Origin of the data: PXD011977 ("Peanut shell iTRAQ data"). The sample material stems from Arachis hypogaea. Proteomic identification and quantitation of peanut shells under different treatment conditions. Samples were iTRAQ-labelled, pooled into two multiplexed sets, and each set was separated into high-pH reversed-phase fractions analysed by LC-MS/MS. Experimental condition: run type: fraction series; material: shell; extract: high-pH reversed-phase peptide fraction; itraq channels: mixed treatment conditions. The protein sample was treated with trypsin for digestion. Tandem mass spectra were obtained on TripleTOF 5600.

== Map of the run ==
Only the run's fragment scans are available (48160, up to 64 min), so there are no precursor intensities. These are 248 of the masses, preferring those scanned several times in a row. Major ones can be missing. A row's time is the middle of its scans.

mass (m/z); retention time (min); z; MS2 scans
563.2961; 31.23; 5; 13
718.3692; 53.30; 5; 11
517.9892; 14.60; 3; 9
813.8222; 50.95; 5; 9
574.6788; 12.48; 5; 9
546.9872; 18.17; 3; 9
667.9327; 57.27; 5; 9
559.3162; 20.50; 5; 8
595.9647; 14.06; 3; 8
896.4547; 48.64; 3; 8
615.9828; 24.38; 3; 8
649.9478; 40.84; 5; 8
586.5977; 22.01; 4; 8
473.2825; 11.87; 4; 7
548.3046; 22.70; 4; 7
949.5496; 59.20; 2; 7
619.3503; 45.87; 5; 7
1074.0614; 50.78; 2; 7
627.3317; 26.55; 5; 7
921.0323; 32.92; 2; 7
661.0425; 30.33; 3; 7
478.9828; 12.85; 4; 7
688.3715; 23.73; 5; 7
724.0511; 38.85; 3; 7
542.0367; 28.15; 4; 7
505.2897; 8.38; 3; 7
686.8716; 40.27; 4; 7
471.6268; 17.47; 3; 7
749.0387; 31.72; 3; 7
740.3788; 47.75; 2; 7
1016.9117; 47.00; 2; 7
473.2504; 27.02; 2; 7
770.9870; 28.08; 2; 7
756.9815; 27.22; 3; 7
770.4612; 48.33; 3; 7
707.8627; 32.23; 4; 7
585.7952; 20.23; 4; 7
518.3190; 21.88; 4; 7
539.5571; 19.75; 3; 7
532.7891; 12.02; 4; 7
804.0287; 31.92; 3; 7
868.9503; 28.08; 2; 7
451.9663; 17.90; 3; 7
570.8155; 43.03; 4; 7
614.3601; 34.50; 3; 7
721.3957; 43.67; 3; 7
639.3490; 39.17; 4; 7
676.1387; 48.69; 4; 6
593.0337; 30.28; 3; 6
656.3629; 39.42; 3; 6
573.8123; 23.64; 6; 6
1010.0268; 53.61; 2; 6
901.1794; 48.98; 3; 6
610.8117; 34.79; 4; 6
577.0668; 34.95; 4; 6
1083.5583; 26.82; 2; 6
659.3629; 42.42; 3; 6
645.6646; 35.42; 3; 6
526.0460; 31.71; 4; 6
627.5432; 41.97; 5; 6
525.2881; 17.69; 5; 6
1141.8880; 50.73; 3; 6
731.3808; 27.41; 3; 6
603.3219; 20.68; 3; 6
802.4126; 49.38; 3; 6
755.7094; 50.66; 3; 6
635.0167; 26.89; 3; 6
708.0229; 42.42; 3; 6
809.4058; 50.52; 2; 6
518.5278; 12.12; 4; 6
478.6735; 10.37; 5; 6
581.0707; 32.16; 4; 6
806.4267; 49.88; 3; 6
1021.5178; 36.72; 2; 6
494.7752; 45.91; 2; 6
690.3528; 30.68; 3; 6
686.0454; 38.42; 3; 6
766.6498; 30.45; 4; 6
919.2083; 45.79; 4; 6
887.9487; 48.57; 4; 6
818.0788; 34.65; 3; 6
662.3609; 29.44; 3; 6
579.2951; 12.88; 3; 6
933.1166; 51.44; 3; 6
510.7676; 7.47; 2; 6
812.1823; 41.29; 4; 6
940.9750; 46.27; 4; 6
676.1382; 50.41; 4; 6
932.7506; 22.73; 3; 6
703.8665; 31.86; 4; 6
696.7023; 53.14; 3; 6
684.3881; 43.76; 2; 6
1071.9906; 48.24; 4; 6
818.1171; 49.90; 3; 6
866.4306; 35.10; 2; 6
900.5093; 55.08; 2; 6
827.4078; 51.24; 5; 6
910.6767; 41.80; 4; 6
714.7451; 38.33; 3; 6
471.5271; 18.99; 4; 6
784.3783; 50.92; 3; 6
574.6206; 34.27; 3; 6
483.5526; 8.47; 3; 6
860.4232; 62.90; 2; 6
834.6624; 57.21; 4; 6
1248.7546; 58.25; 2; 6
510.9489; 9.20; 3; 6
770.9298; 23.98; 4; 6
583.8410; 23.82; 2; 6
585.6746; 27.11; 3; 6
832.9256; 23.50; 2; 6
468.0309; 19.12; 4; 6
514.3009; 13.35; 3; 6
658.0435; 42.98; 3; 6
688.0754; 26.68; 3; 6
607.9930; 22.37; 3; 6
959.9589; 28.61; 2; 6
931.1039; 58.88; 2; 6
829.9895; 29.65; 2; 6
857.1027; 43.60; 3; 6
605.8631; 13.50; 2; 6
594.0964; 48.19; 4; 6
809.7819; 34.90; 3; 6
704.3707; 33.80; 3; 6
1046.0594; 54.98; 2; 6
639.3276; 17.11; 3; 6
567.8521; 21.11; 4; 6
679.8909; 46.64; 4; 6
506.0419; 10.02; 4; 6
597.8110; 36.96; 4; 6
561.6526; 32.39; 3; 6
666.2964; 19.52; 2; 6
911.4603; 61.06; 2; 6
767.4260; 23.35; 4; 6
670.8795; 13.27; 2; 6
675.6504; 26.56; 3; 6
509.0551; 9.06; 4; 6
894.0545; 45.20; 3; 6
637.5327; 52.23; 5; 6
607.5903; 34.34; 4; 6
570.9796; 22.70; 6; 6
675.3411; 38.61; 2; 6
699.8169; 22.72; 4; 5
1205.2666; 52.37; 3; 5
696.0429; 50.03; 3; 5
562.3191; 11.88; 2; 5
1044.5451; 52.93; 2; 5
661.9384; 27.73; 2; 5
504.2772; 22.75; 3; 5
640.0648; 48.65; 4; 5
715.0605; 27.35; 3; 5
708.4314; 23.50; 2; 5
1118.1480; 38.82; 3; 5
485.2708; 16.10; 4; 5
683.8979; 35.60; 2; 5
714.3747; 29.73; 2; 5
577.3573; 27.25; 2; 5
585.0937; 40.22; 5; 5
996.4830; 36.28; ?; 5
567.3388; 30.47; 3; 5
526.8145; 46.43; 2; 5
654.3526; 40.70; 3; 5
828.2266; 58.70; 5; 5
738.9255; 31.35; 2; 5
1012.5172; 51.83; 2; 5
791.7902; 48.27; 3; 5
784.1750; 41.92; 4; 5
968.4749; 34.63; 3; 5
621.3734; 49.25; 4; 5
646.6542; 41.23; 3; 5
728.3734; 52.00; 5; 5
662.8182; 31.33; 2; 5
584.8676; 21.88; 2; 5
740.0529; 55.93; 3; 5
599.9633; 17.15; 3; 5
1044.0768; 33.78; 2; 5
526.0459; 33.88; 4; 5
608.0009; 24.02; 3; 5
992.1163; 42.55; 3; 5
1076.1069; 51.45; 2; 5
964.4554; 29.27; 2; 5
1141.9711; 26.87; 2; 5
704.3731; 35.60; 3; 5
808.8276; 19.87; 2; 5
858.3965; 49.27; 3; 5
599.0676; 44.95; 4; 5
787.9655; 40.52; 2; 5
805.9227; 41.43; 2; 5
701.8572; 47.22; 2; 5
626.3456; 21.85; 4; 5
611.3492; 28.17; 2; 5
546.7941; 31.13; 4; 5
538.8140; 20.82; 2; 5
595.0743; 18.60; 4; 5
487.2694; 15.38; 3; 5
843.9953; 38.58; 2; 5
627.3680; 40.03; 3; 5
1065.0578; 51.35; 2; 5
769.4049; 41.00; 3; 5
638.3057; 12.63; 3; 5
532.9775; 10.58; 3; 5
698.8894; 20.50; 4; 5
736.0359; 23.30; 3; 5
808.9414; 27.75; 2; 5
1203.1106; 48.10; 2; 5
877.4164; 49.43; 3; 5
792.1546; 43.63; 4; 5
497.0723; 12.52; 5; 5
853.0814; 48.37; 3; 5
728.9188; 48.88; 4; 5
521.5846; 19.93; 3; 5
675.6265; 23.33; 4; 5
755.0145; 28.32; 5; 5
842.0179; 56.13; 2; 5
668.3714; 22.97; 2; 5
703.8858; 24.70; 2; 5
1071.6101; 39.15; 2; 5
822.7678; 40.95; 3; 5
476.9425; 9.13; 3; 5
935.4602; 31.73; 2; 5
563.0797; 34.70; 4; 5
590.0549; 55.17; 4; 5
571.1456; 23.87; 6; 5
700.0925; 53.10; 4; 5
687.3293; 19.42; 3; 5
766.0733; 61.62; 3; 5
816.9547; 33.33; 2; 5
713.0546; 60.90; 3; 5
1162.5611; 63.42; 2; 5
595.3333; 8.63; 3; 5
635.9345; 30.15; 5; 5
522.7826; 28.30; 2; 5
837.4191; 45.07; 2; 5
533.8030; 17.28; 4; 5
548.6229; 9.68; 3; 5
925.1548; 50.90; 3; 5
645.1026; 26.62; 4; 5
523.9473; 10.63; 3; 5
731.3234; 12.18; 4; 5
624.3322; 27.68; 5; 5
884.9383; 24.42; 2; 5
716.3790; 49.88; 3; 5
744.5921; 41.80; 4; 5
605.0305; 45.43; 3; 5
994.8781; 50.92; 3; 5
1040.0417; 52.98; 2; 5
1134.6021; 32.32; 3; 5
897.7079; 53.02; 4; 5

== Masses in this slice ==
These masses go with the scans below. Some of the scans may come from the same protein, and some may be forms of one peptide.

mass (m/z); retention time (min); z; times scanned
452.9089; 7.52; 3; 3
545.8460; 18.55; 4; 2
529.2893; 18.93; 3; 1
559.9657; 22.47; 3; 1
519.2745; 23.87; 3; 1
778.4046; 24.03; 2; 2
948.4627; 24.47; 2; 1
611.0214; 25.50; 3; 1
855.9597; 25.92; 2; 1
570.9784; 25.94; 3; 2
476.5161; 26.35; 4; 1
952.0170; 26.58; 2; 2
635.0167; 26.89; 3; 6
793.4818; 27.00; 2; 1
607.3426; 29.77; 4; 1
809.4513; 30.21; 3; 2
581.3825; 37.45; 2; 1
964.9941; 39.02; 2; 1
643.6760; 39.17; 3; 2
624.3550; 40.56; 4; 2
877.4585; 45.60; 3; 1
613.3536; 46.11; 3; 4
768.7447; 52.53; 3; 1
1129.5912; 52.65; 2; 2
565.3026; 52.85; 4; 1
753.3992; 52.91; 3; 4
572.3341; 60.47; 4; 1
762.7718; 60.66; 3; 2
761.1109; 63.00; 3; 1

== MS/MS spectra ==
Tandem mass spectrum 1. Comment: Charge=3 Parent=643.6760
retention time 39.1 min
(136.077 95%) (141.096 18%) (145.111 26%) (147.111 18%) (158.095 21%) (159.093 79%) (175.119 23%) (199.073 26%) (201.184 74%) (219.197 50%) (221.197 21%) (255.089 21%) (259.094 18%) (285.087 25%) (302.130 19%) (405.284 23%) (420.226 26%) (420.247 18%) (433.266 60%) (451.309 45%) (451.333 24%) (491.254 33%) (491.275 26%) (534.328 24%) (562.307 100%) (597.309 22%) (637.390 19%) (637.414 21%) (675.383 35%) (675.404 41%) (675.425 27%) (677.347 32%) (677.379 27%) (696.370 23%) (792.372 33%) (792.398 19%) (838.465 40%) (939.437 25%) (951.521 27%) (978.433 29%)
Proposed peptide: (+304.21)-QELYLWDSVASSAR
Certainty: 90%
From: alpha-glucosidase (Ahy_B04g069935, A0A444ZDZ2)
Fragment annotation:
- 175.119: y1 +R
- 420.226: y4 +SSA
- 491.254: y5 +A
- 677.347: y7 +SV
- 792.372: y8 +D
- 433.266: b1 +(+304.21)-Q
- 562.307: b2 +E
- 675.404: b3 +L
- 838.465: b4 +Y
- 951.521: b5 +L
- 158.095: y1-NH3
- 405.284: a1
- 534.328: a2
- 302.130: int. DSV
- 136.077: imm Y
- 159.093: imm W

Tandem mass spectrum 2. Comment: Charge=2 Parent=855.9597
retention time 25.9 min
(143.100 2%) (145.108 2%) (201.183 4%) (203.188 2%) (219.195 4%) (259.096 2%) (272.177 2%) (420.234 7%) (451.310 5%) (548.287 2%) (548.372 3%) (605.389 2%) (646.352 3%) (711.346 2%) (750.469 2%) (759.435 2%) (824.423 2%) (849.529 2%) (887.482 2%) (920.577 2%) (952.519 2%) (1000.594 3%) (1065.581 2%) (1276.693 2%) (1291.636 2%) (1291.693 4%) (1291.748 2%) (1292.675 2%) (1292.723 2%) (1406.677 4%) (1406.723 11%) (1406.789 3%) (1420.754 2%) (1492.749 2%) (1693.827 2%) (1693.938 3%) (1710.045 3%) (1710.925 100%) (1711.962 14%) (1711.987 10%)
Proposed peptide: (+304.21)-DQYLQLSSSLPR
Certainty: 90%
From: alpha-glucosidase (Ahy_B04g069935, A0A444ZDZ2)
Fragment annotation:
- 272.177: y2 +PR
- 646.352: y6
- 759.435: y7 +L
- 887.482: y8 +Q
- 1000.594: y9 +L
- 1291.693: y11 +QY
- 420.234: b1 +(+304.21)-D
- 548.287: b2 +Q
- 952.519: b5 +YLQ
- 1065.581: b6 +L
- 1710.925: prec

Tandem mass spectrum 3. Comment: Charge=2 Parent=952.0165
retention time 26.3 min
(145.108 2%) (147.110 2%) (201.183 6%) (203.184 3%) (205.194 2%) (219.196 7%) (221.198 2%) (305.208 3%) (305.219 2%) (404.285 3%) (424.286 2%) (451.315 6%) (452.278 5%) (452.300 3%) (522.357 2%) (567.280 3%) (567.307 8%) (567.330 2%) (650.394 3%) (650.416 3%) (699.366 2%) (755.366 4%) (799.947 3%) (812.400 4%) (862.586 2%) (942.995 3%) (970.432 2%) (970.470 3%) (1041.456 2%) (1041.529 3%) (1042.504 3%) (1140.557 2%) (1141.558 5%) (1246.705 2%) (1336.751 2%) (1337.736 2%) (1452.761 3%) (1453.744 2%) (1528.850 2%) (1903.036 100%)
Proposed peptide: (+304.21)-FDMGGSAAVLGAAK(+304.21)
Certainty: 99%
From: Cytosol aminopeptidase domain-containing protein (Ahy_A01g001368, A0A445EN18)
Fragment annotation:
- 451.315: y1 +K(+304.21)
- 522.357: y2 +A
- 650.416: y4 +GA
- 1336.751: y12
- 452.278: b1 +(+304.21)-F
- 567.307: b2 +D
- 755.366: b4 +MG
- 812.400: b5 +G
- 970.470: b7 +SA
- 1140.557: b9 +AV
- 1452.761: b13
- 424.286: a1

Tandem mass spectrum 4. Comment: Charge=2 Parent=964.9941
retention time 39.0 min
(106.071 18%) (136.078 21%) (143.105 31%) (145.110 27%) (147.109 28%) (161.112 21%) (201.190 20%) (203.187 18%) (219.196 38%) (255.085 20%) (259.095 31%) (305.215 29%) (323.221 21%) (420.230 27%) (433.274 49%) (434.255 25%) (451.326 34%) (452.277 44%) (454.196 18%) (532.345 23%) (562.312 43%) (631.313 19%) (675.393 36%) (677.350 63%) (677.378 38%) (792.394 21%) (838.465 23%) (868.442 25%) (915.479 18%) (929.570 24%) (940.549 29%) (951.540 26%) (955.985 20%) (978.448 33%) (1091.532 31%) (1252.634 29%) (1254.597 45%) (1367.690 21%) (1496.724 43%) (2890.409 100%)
The same neutral mass as scan 1, in a different charge state and at about the same time. Shared peaks include that scan's b1, b2, b3, b4, b5 and y7.
Proposed peptide: (+304.21)-QELYLWDSVASSAR
Certainty: 99%
From: alpha-glucosidase (Ahy_B04g069935, A0A444ZDZ2)
Fragment annotation:
- 677.350: y7
- 792.394: y8 +D
- 978.448: y9 +W
- 1091.532: y10 +L
- 1254.597: y11 +Y
- 1367.690: y12 +L
- 1496.724: y13 +E
- 433.274: b1 +(+304.21)-Q
- 562.312: b2 +E
- 675.393: b3 +L
- 838.465: b4 +Y
- 951.540: b5 +L
- 1252.634: b7 +WD
- 955.985: prec-H2O²⁺
- 136.078: imm Y

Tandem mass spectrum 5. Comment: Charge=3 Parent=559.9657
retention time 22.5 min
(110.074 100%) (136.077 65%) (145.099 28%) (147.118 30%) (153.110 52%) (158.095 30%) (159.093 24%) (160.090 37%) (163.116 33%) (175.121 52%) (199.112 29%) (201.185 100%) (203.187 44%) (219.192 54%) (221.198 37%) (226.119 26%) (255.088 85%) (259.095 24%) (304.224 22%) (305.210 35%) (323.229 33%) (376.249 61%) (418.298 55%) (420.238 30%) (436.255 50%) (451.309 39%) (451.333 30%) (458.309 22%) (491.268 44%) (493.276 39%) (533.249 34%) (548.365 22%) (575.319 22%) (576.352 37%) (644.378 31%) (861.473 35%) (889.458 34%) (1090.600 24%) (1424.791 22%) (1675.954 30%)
Proposed peptide: (+304.21)-EGIIDSDGEVLAR
Certainty: 90%
From: sphingosine kinase (Ahy_A10g051021, A0A445BB84)
Fragment annotation:
- 175.121: y1 +R
- 458.309: y4 +VLA
- 644.378: y6 +GE
- 491.268: b2 +(+304.21)-EG
- 158.095: y1-NH3
- 305.210: cleaved tag

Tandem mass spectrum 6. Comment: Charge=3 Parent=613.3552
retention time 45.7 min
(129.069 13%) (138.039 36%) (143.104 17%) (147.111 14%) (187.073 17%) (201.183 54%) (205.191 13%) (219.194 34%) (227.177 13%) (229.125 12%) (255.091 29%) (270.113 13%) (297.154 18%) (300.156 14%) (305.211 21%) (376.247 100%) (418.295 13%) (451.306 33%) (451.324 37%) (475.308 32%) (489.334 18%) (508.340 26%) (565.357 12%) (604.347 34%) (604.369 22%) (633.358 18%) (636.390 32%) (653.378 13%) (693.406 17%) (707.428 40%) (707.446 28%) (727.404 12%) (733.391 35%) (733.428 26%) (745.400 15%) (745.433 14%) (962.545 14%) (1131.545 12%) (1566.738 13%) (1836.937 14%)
Proposed peptide: (+304.21)-ALFAVSSIMYK(+304.21)
Certainty: 98%
From: K Homology domain-containing protein (Ahy_B03g061881, A0A444ZSE7)
Fragment annotation:
- 451.324: y1 +K(+304.21)
- 745.433: y3 +MY
- 376.247: b1 +(+304.21)-A
- 489.334: b2 +L
- 636.390: b3 +F
- 707.446: b4 +A
- 962.545: b7-H2O

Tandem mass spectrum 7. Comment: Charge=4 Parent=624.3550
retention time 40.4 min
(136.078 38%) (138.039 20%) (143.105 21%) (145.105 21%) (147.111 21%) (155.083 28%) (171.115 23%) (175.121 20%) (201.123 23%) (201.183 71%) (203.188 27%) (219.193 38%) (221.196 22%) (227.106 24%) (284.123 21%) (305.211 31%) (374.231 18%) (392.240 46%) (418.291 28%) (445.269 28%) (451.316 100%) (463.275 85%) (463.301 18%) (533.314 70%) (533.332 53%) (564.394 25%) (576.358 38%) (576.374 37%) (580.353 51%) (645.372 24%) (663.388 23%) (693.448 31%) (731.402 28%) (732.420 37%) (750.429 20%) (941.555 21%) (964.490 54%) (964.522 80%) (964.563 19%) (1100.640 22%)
Proposed peptide: (+304.21)-SALSSVDIIGLGTGPELEK(+304.21)
Certainty: 99%
From: Cytosol aminopeptidase domain-containing protein (Ahy_A01g001368, A0A445EN18)
Fragment annotation:
- 451.316: y1 +K(+304.21)
- 580.353: y2 +E
- 693.448: y3 +L
- 392.240: b1 +(+304.21)-S
- 463.275: b2 +A
- 576.358: b3 +L
- 663.388: b4 +S
- 750.429: b5 +S
- 964.522: b7 +VD
- 445.269: b2-H2O
- 645.372: b4-H2O
- 732.420: b5-H2O
- 284.123: int. GPE
- 305.211: cleaved tag

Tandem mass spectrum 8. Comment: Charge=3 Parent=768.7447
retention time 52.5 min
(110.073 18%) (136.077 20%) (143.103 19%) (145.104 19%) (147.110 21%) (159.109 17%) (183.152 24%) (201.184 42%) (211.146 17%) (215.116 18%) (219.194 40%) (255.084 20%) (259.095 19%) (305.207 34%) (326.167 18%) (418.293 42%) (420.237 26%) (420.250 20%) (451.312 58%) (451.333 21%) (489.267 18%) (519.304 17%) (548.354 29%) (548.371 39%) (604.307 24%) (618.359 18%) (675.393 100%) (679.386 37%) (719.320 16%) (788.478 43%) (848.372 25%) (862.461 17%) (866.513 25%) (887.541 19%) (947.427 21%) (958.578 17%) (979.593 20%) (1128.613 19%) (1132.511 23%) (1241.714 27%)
Proposed peptide: (+304.21)-DVVGIVATLGQVEDDNLSR
Certainty: 99%
From: Protein DEFECTIVE IN MERISTEM SILENCING (Ahy_A05g022313, A0A445D0F4)
Fragment annotation:
- 489.267: y4
- 604.307: y5 +D
- 719.320: y6 +D
- 848.372: y7 +E
- 947.427: y8 +V
- 1132.511: y10 +GQ
- 420.237: b1 +(+304.21)-D
- 519.304: b2 +V
- 675.393: b4 +VG
- 788.478: b5 +I
- 887.541: b6 +V
- 958.578: b7 +A

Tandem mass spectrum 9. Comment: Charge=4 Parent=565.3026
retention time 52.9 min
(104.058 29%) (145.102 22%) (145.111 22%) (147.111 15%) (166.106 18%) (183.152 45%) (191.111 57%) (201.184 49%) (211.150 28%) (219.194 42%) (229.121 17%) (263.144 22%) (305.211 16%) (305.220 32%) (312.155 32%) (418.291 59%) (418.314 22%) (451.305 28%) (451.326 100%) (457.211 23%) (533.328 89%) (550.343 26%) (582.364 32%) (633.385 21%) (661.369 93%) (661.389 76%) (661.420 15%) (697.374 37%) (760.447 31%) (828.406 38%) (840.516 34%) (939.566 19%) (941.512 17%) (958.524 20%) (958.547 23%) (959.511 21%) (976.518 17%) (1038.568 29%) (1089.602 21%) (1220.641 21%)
Proposed peptide: (+304.21)-IDQVESLMPIMDMK(+304.21)
Certainty: 99%
From: Splicing factor 3B subunit (Ahy_A09g041801, A0A445BDU9)
Fragment annotation:
- 451.326: y1 +K(+304.21)
- 582.364: y2 +M
- 697.374: y3 +D
- 941.512: y5 +IM
- 1038.568: y6 +P
- 418.291: b1 +(+304.21)-I
- 533.328: b2 +D
- 661.389: b3 +Q
- 760.447: b4 +V
- 976.518: b6 +ES
- 1089.602: b7 +L
- 1220.641: b8 +M
- 958.524: b6-H2O
- 959.511: b6-NH3
- 633.385: a3
- 457.211: int. PIMD
- 305.211: cleaved tag

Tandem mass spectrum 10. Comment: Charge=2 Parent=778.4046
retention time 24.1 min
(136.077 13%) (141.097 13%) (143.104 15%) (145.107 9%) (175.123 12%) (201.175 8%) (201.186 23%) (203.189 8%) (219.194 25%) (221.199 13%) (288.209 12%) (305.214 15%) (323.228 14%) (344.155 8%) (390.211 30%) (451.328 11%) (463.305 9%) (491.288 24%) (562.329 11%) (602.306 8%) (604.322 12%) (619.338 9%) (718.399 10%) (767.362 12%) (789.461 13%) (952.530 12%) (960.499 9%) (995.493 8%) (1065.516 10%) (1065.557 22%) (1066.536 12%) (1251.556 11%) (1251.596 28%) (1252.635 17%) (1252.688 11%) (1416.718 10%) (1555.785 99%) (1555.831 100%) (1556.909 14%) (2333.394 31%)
Proposed peptide: (+304.21)-WAGGLYVDQSR
Certainty: 99%
From: Amine oxidase (Ahy_A01g000871, A0A445ELD2)
Fragment annotation:
- 390.211: y3 +QSR
- 767.362: y6 +YVD
- 1065.516: y10
- 491.288: b1 +(+304.21)-W
- 562.329: b2 +A
- 789.461: b5 +GGL
- 952.530: b6 +Y
- 463.305: a1
- 136.077: imm Y
- 305.214: cleaved tag

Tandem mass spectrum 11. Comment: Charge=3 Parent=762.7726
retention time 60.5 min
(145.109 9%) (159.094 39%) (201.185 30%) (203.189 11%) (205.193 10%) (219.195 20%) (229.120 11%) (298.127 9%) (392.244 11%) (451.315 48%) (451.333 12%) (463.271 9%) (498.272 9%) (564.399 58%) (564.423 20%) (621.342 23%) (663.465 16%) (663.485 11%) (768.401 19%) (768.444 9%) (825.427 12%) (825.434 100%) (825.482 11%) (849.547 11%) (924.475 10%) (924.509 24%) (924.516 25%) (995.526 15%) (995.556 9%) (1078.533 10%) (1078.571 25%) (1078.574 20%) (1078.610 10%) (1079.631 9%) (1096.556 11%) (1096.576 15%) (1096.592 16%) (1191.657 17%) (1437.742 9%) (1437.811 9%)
Proposed peptide: (+304.21)-SATGFGVATLVEWVLK(+304.21)
Certainty: 99%
From: Cytosol aminopeptidase domain-containing protein (Ahy_A01g001368, A0A445EN18)
Fragment annotation:
- 451.315: y1 +K(+304.21)
- 564.399: y2 +L
- 663.465: y3 +V
- 849.547: y4 +W
- 392.244: b1 +(+304.21)-S
- 621.342: b4 +ATG
- 825.434: b6 +FG
- 924.509: b7 +V
- 995.556: b8 +A
- 1096.592: b9 +T
- 1437.811: b12 +LVE
- 1078.574: b9-H2O
- 1191.657: b10-H2O
- 159.094: imm W

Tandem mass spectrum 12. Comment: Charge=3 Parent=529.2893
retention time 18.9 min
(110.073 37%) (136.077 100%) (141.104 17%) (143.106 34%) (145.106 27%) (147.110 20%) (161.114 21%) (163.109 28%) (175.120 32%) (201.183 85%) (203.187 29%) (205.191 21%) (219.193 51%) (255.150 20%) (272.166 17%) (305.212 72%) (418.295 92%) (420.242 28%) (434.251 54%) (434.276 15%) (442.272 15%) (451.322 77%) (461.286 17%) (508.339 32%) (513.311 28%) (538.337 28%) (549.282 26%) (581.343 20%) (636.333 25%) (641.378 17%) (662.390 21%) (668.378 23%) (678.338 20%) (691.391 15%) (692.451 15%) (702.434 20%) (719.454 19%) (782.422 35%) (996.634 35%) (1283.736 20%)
Proposed peptide: (+304.21)-IYSNYQQIPR
Certainty: 99%
From: 30S ribosomal protein S11, chloroplastic (Ahy_A02g007941, A0A445EDG3)
Fragment annotation:
- 175.120: y1 +R
- 272.166: y2 +P
- 513.311: y4 +QI
- 641.378: y5 +Q
- 418.295: b1 +(+304.21)-I
- 668.378: b3 +YS
- 782.422: b4 +N
- 255.150: y2-NH3
- 136.077: imm Y
- 305.212: cleaved tag

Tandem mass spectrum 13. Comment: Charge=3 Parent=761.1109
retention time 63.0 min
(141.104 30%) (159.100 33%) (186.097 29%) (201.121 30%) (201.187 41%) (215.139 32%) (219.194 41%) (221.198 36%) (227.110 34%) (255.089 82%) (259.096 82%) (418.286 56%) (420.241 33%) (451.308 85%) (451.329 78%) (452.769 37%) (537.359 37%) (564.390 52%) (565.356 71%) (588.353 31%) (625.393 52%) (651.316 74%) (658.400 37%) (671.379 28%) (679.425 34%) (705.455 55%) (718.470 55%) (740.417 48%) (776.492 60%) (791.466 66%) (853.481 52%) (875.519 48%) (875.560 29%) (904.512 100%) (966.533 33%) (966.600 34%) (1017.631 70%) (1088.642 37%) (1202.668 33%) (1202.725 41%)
Proposed peptide: (+304.21)-LFPEIIANILLDSSK(+304.21)
Certainty: 99%
From: protein-serine/threonine phosphatase (Ahy_A05g025018, A0A445D7P7)
Fragment annotation:
- 451.329: y1 +K(+304.21)
- 625.393: y3 +SS
- 740.417: y4 +D
- 853.481: y5 +L
- 966.600: y6 +L
- 565.356: b2 +(+304.21)-LF
- 791.466: b4 +PE
- 1017.631: b6 +II
- 1202.725: b8 +AN
- 588.353: y8-H2O²⁺

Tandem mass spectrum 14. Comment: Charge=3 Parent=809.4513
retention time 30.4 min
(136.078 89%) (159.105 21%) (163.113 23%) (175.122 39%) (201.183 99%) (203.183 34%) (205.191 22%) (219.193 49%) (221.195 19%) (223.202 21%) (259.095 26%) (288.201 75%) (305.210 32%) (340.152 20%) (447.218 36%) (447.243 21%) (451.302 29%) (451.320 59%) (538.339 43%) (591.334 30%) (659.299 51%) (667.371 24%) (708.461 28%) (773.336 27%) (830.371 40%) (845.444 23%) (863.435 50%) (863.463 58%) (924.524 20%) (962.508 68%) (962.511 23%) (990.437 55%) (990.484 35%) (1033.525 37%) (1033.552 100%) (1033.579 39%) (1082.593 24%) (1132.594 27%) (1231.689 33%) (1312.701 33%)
Proposed peptide: (+304.21)-SAQASNVAVVLASSEGLSK(+304.21)
Certainty: 99%
From: Cytosol aminopeptidase domain-containing protein (Ahy_A01g001368, A0A445EN18)
Fragment annotation:
- 451.320: y1 +K(+304.21)
- 538.339: y2 +S
- 708.461: y4 +GL
- 924.524: y6 +SE
- 1082.593: y8 +AS
- 591.334: b3 +(+304.21)-SAQ
- 863.463: b6 +ASN
- 962.511: b7 +V
- 1033.552: b8 +A
- 1231.689: b10 +VV
- 845.444: b6-H2O
- 305.210: cleaved tag

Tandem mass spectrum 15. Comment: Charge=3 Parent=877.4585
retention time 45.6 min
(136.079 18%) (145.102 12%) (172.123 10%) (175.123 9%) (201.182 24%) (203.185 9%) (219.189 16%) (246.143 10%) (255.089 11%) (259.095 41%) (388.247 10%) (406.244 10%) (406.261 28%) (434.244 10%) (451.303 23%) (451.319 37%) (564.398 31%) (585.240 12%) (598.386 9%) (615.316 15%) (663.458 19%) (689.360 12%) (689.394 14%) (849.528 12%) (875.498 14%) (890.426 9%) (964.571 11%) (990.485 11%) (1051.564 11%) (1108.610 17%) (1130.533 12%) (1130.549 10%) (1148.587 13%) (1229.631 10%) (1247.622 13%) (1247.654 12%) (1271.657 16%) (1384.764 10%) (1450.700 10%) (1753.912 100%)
Proposed peptide: (+304.21)-TPWWDASVIYGSNGEVLK(+304.21)
Certainty: 99%
From: Alpha-dioxygenase (Ahy_B05g075940, A0A444Z2M2)
Fragment annotation:
- 451.319: y1 +K(+304.21)
- 564.398: y2 +L
- 663.458: y3 +V
- 849.528: y5 +GE
- 406.261: b1 +(+304.21)-T
- 689.394: b3 +PW
- 990.485: b5 +WD
- 1148.587: b7 +AS
- 1247.622: b8 +V
- 388.247: y4-NH3²⁺
- 1130.549: b7-H2O
- 1229.631: b8-H2O
- 585.240: int. PWWD

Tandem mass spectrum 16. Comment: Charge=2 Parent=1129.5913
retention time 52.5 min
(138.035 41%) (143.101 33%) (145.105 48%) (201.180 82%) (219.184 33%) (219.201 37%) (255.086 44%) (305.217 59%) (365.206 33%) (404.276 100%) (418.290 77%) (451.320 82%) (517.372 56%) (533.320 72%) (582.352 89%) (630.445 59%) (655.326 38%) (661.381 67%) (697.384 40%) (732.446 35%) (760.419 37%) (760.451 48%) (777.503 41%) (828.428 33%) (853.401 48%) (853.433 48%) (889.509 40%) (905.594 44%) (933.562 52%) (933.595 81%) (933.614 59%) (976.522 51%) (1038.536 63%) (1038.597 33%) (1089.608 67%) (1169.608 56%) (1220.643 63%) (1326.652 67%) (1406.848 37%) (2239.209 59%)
The same neutral mass as scan 9, at another charge and at about the same time. Recurring here: scan 9's b3, b4, b6, b7, b8, y1, y2 and y3.
Proposed peptide: (+304.21)-IDQVESLMPIMDMK(+304.21)
Certainty: 99%
From: Splicing factor 3B subunit (Ahy_A09g041801, A0A445BDU9)
Fragment annotation:
- 451.320: y1 +K(+304.21)
- 582.352: y2 +M
- 697.384: y3 +D
- 828.428: y4 +M
- 1169.608: y7 +MPI
- 418.290: b1 +(+304.21)-I
- 533.320: b2 +D
- 661.381: b3 +Q
- 760.451: b4 +V
- 889.509: b5 +E
- 976.522: b6 +S
- 1089.608: b7 +L
- 1220.643: b8 +M

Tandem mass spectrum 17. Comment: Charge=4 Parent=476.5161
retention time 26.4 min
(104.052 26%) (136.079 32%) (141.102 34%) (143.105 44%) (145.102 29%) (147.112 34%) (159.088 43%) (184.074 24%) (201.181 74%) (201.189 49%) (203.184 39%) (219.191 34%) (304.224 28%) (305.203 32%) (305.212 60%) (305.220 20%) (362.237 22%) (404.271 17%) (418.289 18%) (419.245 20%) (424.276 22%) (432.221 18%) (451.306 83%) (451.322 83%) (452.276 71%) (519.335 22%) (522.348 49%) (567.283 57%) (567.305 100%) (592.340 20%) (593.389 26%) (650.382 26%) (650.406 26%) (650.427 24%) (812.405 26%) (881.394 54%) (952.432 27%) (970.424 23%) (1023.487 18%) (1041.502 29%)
Same neutral mass as scan 3, in a different charge state and at about the same time. Recurring here: that scan's b1, b2, b5, y1, y2 and y4.
Proposed peptide: (+304.21)-FDMGGSAAVLGAAK(+304.21)
Certainty: 99%
From: Cytosol aminopeptidase domain-containing protein (Ahy_A01g001368, A0A445EN18)
Fragment annotation:
- 451.322: y1 +K(+304.21)
- 522.348: y2 +A
- 593.389: y3 +A
- 650.406: y4 +G
- 452.276: b1 +(+304.21)-F
- 567.305: b2 +D
- 812.405: b5 +MGG
- 1041.502: b8 +SAA
- 881.394: b6-H2O
- 952.432: b7-H2O
- 1023.487: b8-H2O
- 424.276: a1
- 104.052: imm M
- 305.212: cleaved tag

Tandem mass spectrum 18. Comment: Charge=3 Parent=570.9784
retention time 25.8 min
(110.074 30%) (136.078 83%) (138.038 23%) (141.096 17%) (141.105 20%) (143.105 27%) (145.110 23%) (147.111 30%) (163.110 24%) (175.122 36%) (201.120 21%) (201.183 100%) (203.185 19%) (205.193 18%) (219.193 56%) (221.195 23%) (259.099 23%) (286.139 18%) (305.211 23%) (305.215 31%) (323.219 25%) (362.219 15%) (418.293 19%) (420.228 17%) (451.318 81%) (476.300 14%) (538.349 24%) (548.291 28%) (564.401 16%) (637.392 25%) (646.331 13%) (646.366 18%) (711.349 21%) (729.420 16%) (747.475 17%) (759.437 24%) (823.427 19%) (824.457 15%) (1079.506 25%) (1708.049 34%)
Proposed peptide: (+304.21)-DQYLQLSSSLPR
Certainty: 95%
From: alpha-glucosidase (Ahy_B04g069935, A0A444ZDZ2)
Fragment annotation:
- 175.122: y1 +R
- 759.437: y7
- 646.366: y11²⁺
- 548.291: b2 +(+304.21)-DQ
- 711.349: b3 +Y
- 824.457: b4 +L
- 136.078: imm Y
- 305.215: cleaved tag

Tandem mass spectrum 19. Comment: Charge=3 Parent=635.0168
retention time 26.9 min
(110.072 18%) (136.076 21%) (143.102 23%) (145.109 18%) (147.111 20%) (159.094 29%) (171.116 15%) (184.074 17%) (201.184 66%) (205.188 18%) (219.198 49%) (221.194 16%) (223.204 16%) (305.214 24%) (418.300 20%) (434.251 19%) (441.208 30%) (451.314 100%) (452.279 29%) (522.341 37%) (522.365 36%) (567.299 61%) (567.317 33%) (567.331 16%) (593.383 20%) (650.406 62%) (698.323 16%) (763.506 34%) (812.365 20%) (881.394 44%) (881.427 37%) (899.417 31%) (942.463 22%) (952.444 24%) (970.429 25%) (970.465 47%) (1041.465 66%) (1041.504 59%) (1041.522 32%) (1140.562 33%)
Same neutral mass as scan 17, in a different charge state. Shared peaks include that scan's b1, b2, b8, y1, y3 and y4.
Proposed peptide: (+304.21)-FDMGGSAAVLGAAK(+304.21)
Certainty: 99%
From: Cytosol aminopeptidase domain-containing protein (Ahy_A01g001368, A0A445EN18)
Fragment annotation:
- 451.314: y1 +K(+304.21)
- 522.365: y2 +A
- 593.383: y3 +A
- 650.406: y4 +G
- 763.506: y5 +L
- 452.279: b1 +(+304.21)-F
- 567.317: b2 +D
- 899.417: b6
- 970.465: b7 +A
- 1041.504: b8 +A
- 1140.562: b9 +V
- 881.427: b6-H2O
- 952.444: b7-H2O
- 942.463: a7
- 305.214: cleaved tag

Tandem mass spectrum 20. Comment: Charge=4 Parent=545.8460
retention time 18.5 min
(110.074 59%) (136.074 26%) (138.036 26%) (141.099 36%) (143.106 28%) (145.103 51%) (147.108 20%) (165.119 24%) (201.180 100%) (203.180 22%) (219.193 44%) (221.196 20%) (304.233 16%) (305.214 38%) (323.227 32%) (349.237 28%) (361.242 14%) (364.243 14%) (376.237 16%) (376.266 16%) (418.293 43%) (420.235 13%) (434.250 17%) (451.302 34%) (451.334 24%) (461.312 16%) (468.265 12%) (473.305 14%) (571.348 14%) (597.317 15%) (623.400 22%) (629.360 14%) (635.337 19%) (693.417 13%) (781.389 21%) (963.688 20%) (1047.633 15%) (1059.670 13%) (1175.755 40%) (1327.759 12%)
Proposed peptide: (+304.21)-LLK(+304.21)PDPSVVATK(+304.21)
Certainty: 90%
From: Alpha-dioxygenase (Ahy_B05g075940, A0A444Z2M2)
Fragment annotation:
- 623.400: y3 +ATK(+304.21)
- 418.293: b1 +(+304.21)-L
- 963.688: b3 +LK(+304.21)
- 1175.755: b5 +PD
- 305.214: cleaved tag

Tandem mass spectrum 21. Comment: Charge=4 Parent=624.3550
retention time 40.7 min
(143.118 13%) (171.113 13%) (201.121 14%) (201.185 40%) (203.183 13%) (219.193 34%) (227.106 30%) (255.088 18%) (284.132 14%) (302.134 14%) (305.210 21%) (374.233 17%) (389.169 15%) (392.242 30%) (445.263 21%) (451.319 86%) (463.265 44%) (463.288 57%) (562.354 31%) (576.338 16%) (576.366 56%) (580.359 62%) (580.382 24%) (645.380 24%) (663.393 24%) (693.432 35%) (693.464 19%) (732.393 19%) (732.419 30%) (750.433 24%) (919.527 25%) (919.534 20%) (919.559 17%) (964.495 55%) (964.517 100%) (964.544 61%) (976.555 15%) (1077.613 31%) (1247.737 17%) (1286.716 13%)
Same precursor as scan 7 and at about the same time. Shared peaks include scan 7's b1, b3, b4, b5, b7, y1, y2 and y3.
Proposed peptide: (+304.21)-SALSSVDIIGLGTGPELEK(+304.21)
Certainty: 99%
From: Cytosol aminopeptidase domain-containing protein (Ahy_A01g001368, A0A445EN18)
Fragment annotation:
- 451.319: y1 +K(+304.21)
- 580.359: y2 +E
- 693.432: y3 +L
- 919.534: y5 +PE
- 976.555: y6 +G
- 392.242: b1 +(+304.21)-S
- 463.288: b2 +A
- 576.366: b3 +L
- 663.393: b4 +S
- 750.433: b5 +S
- 964.517: b7 +VD
- 1077.613: b8 +I
- 1247.737: b10 +IG
- 562.354: y2-H2O
- 1286.716: y10-H2O
- 445.263: b2-H2O
- 645.380: b4-H2O
- 732.419: b5-H2O
- 143.118: int. IG-CO
- 171.113: int. IG
- 201.121: int. LS
- 302.134: int. SVD
- 305.210: cleaved tag

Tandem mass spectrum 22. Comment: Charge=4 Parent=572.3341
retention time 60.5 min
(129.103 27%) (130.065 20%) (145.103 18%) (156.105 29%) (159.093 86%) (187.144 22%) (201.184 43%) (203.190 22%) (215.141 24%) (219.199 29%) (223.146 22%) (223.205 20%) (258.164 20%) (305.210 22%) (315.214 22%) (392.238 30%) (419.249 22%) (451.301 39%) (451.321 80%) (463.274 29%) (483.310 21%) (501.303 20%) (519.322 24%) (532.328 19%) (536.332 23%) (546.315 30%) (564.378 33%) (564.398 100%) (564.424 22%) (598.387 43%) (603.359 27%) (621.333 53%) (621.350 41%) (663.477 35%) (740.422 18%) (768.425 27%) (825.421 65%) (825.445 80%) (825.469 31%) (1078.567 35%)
The same neutral mass as scan 11, in a different charge state and at about the same time. Recurring here: scan 11's b1, b4, b6, y1, y2 and y3.
Proposed peptide: (+304.21)-SATGFGVATLVEWVLK(+304.21)
Certainty: 99%
From: Cytosol aminopeptidase domain-containing protein (Ahy_A01g001368, A0A445EN18)
Fragment annotation:
- 451.321: y1 +K(+304.21)
- 564.398: y2 +L
- 663.477: y3 +V
- 392.238: b1 +(+304.21)-S
- 463.274: b2 +A
- 621.350: b4 +TG
- 768.425: b5 +F
- 825.445: b6 +G
- 546.315: b3-H2O
- 1078.567: b9-H2O
- 536.332: a3
- 740.422: a5
- 187.144: int. TL-CO
- 215.141: int. TL
- 159.093: imm W

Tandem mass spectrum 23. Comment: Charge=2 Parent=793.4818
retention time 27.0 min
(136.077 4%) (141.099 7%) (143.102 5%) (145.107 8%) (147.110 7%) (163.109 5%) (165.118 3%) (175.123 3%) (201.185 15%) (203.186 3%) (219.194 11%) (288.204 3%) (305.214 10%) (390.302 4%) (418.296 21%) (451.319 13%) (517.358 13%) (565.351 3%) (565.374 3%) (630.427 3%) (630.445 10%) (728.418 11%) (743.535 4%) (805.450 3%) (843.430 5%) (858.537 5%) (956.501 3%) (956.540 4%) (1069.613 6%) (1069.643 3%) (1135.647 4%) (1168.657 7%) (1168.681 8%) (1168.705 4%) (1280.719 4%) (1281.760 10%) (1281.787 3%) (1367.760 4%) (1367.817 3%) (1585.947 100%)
Proposed peptide: (+304.21)-IVILDYNK(+304.21)
Certainty: 99%
From: Splicing factor 3B subunit (Ahy_A09g041801, A0A445BDU9)
Fragment annotation:
- 451.319: y1 +K(+304.21)
- 565.351: y2 +N
- 728.418: y3 +Y
- 843.430: y4 +D
- 956.540: y5 +L
- 1069.613: y6 +I
- 1168.681: y7 +V
- 418.296: b1 +(+304.21)-I
- 517.358: b2 +V
- 630.445: b3 +I
- 743.535: b4 +L
- 1135.647: b7 +DYN
- 390.302: a1
- 136.077: imm Y

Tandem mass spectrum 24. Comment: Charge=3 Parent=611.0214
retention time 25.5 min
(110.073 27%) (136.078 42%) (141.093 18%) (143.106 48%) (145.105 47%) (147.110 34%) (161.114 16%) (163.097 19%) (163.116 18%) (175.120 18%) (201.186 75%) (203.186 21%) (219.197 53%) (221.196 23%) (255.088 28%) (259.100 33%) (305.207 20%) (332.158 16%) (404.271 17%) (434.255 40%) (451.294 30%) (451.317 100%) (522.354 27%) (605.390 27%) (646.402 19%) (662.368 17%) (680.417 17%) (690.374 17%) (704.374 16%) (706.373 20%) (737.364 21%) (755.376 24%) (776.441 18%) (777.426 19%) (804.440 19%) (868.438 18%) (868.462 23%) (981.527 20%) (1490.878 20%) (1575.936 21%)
Proposed peptide: (+304.21)-EYGTLLAVGTAK(+304.21)
Certainty: 99%
From: Splicing factor 3B subunit (Ahy_A09g041801, A0A445BDU9)
Fragment annotation:
- 451.317: y1 +K(+304.21)
- 522.354: y2 +A
- 680.417: y4 +GT
- 434.255: b1 +(+304.21)-E
- 755.376: b4 +YGT
- 868.462: b5 +L
- 605.390: y3-H2O
- 737.364: b4-H2O
- 136.078: imm Y

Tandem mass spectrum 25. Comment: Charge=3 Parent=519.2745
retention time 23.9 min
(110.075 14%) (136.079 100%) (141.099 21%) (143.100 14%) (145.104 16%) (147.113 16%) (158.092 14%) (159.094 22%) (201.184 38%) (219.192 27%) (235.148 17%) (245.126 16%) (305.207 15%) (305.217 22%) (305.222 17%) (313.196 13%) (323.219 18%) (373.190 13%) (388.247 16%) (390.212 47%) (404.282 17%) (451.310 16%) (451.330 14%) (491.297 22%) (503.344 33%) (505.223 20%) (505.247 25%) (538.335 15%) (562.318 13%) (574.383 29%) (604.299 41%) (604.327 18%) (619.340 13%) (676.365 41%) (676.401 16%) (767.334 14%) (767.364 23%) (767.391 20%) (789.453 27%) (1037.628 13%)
Same neutral mass as scan 10, at another charge and at about the same time. Recurring here: that scan's b1, b2, b5, y3 and y6.
Proposed peptide: (+304.21)-WAGGLYVDQSR
Certainty: 99%
From: Amine oxidase (Ahy_A01g000871, A0A445ELD2)
Fragment annotation:
- 390.212: y3 +QSR
- 505.223: y4 +D
- 604.299: y5 +V
- 767.364: y6 +Y
- 491.297: b1 +(+304.21)-W
- 562.318: b2 +A
- 619.340: b3 +G
- 676.365: b4 +G
- 789.453: b5 +L
- 158.092: y1-NH3
- 245.126: y2-NH3
- 159.094: imm W

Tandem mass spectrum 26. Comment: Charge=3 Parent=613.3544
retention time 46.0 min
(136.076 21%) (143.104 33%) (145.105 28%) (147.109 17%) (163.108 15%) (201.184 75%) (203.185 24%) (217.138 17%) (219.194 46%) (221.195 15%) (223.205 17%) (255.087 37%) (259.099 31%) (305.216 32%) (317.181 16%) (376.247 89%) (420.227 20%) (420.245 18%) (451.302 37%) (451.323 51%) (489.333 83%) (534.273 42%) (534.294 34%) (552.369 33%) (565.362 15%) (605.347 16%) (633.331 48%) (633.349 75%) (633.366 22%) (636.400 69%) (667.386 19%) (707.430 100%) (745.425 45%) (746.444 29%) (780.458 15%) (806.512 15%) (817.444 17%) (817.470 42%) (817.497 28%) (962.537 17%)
Same precursor as scan 6 and at about the same time. Shared peaks include that scan's b1, b2, b3, b4, y1 and y3.
Proposed peptide: (+304.21)-ALFAVSSIMYK(+304.21)
Certainty: 99%
From: K Homology domain-containing protein (Ahy_B03g061881, A0A444ZSE7)
Fragment annotation:
- 451.323: y1 +K(+304.21)
- 745.425: y3 +MY
- 376.247: b1 +(+304.21)-A
- 489.333: b2 +L
- 636.400: b3 +F
- 707.430: b4 +A
- 806.512: b5 +V
- 136.076: imm Y

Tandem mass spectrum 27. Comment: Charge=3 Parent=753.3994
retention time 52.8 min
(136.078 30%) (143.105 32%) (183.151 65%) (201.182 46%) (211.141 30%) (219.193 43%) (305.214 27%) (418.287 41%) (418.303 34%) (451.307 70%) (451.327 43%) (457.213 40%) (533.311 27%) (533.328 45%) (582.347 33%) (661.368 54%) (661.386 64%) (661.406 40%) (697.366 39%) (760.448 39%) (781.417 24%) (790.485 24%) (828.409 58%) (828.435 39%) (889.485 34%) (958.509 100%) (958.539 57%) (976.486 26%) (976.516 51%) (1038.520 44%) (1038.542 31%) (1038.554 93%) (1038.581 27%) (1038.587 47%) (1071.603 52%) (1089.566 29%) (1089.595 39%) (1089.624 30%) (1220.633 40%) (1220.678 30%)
The same neutral mass as scan 9, in a different charge state and at about the same time. Shared peaks include that scan's b2, b3, b4, b6, b7, b8, y1 and y6.
Proposed peptide: (+304.21)-IDQVESLMPIMDMK(+304.21)
Certainty: 99%
From: Splicing factor 3B subunit (Ahy_A09g041801, A0A445BDU9)
Fragment annotation:
- 451.327: y1 +K(+304.21)
- 828.435: y4 +MDM
- 1038.554: y6 +PI
- 418.303: b1 +(+304.21)-I
- 533.328: b2 +D
- 661.386: b3 +Q
- 760.448: b4 +V
- 889.485: b5 +E
- 976.516: b6 +S
- 1089.595: b7 +L
- 1220.633: b8 +M
- 958.509: b6-H2O
- 1071.603: b7-H2O
- 457.213: int. PIMD
- 305.214: cleaved tag

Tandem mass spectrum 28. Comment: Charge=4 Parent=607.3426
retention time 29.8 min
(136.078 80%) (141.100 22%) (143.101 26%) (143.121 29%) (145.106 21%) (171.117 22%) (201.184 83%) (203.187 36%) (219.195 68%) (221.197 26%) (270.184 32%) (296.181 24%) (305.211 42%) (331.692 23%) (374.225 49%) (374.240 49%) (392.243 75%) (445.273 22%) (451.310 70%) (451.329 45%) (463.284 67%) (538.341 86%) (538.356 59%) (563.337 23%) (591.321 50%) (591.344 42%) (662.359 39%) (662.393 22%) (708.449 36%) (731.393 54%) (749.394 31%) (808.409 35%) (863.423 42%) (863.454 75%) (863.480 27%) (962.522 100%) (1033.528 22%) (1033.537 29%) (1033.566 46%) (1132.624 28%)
Same neutral mass as scan 14, in a different charge state. The peaks in common include scan 14's b3, b6, b7, b8, y1 and y4.
Proposed peptide: (+304.21)-SAQASNVAVVLASSEGLSK(+304.21)
Certainty: 99%
From: Cytosol aminopeptidase domain-containing protein (Ahy_A01g001368, A0A445EN18)
Fragment annotation:
- 451.310: y1 +K(+304.21)
- 538.356: y2 +S
- 708.449: y4 +GL
- 392.243: b1 +(+304.21)-S
- 463.284: b2 +A
- 591.344: b3 +Q
- 863.454: b6 +ASN
- 962.522: b7 +V
- 1033.566: b8 +A
- 1132.624: b9 +V
- 445.273: b2-H2O
- 731.393: b5-H2O
- 563.337: a3
- 305.211: cleaved tag

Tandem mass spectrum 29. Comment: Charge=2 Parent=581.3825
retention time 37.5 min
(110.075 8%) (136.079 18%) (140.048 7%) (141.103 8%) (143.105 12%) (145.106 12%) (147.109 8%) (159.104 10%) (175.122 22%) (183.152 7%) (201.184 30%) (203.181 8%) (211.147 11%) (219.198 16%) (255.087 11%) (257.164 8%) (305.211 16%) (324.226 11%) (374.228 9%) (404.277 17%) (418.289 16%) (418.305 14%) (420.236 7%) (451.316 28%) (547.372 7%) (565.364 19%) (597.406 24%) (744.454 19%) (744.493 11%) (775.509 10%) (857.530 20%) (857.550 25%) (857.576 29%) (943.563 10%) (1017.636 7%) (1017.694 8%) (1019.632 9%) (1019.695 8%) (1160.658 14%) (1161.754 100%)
Proposed peptide: (+304.21)-LFPIIVR
Certainty: 95%
From: Splicing factor 3B subunit (Ahy_A09g041801, A0A445BDU9)
Fragment annotation:
- 175.122: y1 +R
- 597.406: y5
- 418.289: b1 +(+304.21)-L
- 565.364: b2 +F
- 775.509: b4 +PI
- 257.164: y2-NH3
- 305.211: cleaved tag

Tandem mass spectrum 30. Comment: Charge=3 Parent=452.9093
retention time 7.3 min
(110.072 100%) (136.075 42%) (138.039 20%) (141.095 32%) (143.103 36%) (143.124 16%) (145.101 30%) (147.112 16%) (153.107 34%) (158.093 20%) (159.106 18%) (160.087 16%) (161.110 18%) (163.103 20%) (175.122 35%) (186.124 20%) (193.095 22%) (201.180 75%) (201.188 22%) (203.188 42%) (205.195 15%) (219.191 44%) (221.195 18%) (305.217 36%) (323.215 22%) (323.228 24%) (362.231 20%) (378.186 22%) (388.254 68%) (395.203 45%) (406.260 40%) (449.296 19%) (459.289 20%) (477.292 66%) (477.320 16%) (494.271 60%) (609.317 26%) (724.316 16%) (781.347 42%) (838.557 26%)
Proposed peptide: (+304.21)-TAVGNDVGYR isolated at M+1
Certainty: 75%
Other possibilities: (+304.21)-TAVGN(+0.98)DVGYR (prob. 20%)
Either deamidation, or the instrument picked a heavier isotope.
From: Amine oxidase (Ahy_A01g000871, A0A445ELD2)
Fragment annotation (first sequence):
- 395.203: y3 +GYR
- 494.271: y4 +V
- 406.260: b1 +(+304.21)-T
- 477.292: b2 +A
- 158.093: y1-NH3
- 459.289: b2-H2O
- 449.296: a2
- 136.075: imm Y

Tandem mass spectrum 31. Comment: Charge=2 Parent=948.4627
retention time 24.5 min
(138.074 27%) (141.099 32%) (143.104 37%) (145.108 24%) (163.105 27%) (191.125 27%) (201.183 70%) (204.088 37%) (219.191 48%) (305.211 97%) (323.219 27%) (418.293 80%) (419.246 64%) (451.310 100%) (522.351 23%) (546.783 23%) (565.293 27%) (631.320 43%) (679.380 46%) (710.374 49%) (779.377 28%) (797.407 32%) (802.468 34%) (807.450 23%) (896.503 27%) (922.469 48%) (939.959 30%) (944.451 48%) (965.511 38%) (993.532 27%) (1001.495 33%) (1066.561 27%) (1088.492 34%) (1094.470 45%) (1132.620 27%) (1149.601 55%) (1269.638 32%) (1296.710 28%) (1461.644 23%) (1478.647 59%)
Proposed peptide: (+304.21)-IQQQMMSNPDLMR
Certainty: 90%
From: Uncharacterized protein (Ahy_A03g015726, A0A445E1B4)
Fragment annotation:
- 419.246: y3 +LMR
- 631.320: y5 +PD
- 1094.470: y9
- 1478.647: y12 +QQQ
- 418.293: b1 +(+304.21)-I
- 802.468: b4 +QQQ
- 939.959: prec-NH3²⁺
- 305.211: cleaved tag

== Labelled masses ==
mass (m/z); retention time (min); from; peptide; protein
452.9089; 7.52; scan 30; (+304.21)-TAVGNDVGYR isolated at M+1 (uncertain); Amine oxidase (A0A445ELD2)
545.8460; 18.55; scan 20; (+304.21)-LLK(+304.21)PDPSVVATK(+304.21); Alpha-dioxygenase (A0A444Z2M2)
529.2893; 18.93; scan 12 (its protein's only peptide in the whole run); (+304.21)-IYSNYQQIPR; 30S ribosomal protein S11, chloroplastic (A0A445EDG3) (rests on one peptide)
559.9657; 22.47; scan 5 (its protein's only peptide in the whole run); (+304.21)-EGIIDSDGEVLAR; sphingosine kinase (A0A445BB84) (rests on one peptide)
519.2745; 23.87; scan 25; (+304.21)-WAGGLYVDQSR; Amine oxidase (A0A445ELD2)
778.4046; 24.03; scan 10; (+304.21)-WAGGLYVDQSR; Amine oxidase (A0A445ELD2)
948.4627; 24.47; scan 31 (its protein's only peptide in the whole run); (+304.21)-IQQQMMSNPDLMR; Uncharacterized protein (A0A445E1B4) (rests on one peptide)
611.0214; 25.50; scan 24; (+304.21)-EYGTLLAVGTAK(+304.21); Splicing factor 3B subunit (A0A445BDU9)
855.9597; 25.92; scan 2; (+304.21)-DQYLQLSSSLPR; alpha-glucosidase (A0A444ZDZ2)
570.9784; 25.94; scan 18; (+304.21)-DQYLQLSSSLPR; alpha-glucosidase (A0A444ZDZ2)
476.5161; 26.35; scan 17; (+304.21)-FDMGGSAAVLGAAK(+304.21); Cytosol aminopeptidase domain-containing protein (A0A445EN18)
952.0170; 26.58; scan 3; (+304.21)-FDMGGSAAVLGAAK(+304.21); Cytosol aminopeptidase domain-containing protein (A0A445EN18)
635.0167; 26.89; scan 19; (+304.21)-FDMGGSAAVLGAAK(+304.21); Cytosol aminopeptidase domain-containing protein (A0A445EN18)
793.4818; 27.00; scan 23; (+304.21)-IVILDYNK(+304.21); Splicing factor 3B subunit (A0A445BDU9)
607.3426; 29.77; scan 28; (+304.21)-SAQASNVAVVLASSEGLSK(+304.21); Cytosol aminopeptidase domain-containing protein (A0A445EN18)
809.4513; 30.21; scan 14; (+304.21)-SAQASNVAVVLASSEGLSK(+304.21); Cytosol aminopeptidase domain-containing protein (A0A445EN18)
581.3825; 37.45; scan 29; (+304.21)-LFPIIVR; Splicing factor 3B subunit (A0A445BDU9)
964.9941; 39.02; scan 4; (+304.21)-QELYLWDSVASSAR; alpha-glucosidase (A0A444ZDZ2)
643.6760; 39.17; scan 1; (+304.21)-QELYLWDSVASSAR; alpha-glucosidase (A0A444ZDZ2)
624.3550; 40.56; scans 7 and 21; (+304.21)-SALSSVDIIGLGTGPELEK(+304.21); Cytosol aminopeptidase domain-containing protein (A0A445EN18)
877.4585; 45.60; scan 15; (+304.21)-TPWWDASVIYGSNGEVLK(+304.21); Alpha-dioxygenase (A0A444Z2M2)
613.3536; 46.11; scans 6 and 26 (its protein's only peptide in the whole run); (+304.21)-ALFAVSSIMYK(+304.21); K Homology domain-containing protein (A0A444ZSE7) (rests on one peptide)
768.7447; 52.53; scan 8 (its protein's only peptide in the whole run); (+304.21)-DVVGIVATLGQVEDDNLSR; Protein DEFECTIVE IN MERISTEM SILENCING (A0A445D0F4) (rests on one peptide)
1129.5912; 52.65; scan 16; (+304.21)-IDQVESLMPIMDMK(+304.21); Splicing factor 3B subunit (A0A445BDU9)
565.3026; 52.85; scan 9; (+304.21)-IDQVESLMPIMDMK(+304.21); Splicing factor 3B subunit (A0A445BDU9)
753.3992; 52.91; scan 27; (+304.21)-IDQVESLMPIMDMK(+304.21); Splicing factor 3B subunit (A0A445BDU9)
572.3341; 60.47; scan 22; (+304.21)-SATGFGVATLVEWVLK(+304.21); Cytosol aminopeptidase domain-containing protein (A0A445EN18)
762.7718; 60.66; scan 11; (+304.21)-SATGFGVATLVEWVLK(+304.21); Cytosol aminopeptidase domain-containing protein (A0A445EN18)
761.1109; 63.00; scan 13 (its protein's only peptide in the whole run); (+304.21)-LFPEIIANILLDSSK(+304.21); protein-serine/threonine phosphatase (A0A445D7P7) (rests on one peptide)

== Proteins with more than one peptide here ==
- Scans 1, 2, 4 and 18: 2 peptides of alpha-glucosidase (Ahy_B04g069935, A0A444ZDZ2). These scans cover residues 172-183 and 586-599 of its 1679 residues.
- Scans 3, 7, 11, 14, 17, 19, 21, 22 and 28: 4 peptides of Cytosol aminopeptidase domain-containing protein (Ahy_A01g001368, A0A445EN18). These scans cover residues 178-196, 227-245, 367-380 and 556-571 of its 576 residues.
- Scans 9, 16, 23, 24, 27 and 29: 4 peptides of Splicing factor 3B subunit (Ahy_A09g041801, A0A445BDU9). These scans cover residues 86-93, 396-409, 696-702 and 897-908 of its 1214 residues.
- Scans 10, 25 and 30: 2 peptides of Amine oxidase (Ahy_A01g000871, A0A445ELD2). These scans cover residues 541-550 and 589-599 of its 675 residues.
- Scans 15 and 20: 2 peptides of Alpha-dioxygenase (Ahy_B05g075940, A0A444Z2M2). These scans cover residues 131-142 and 222-239 of its 644 residues.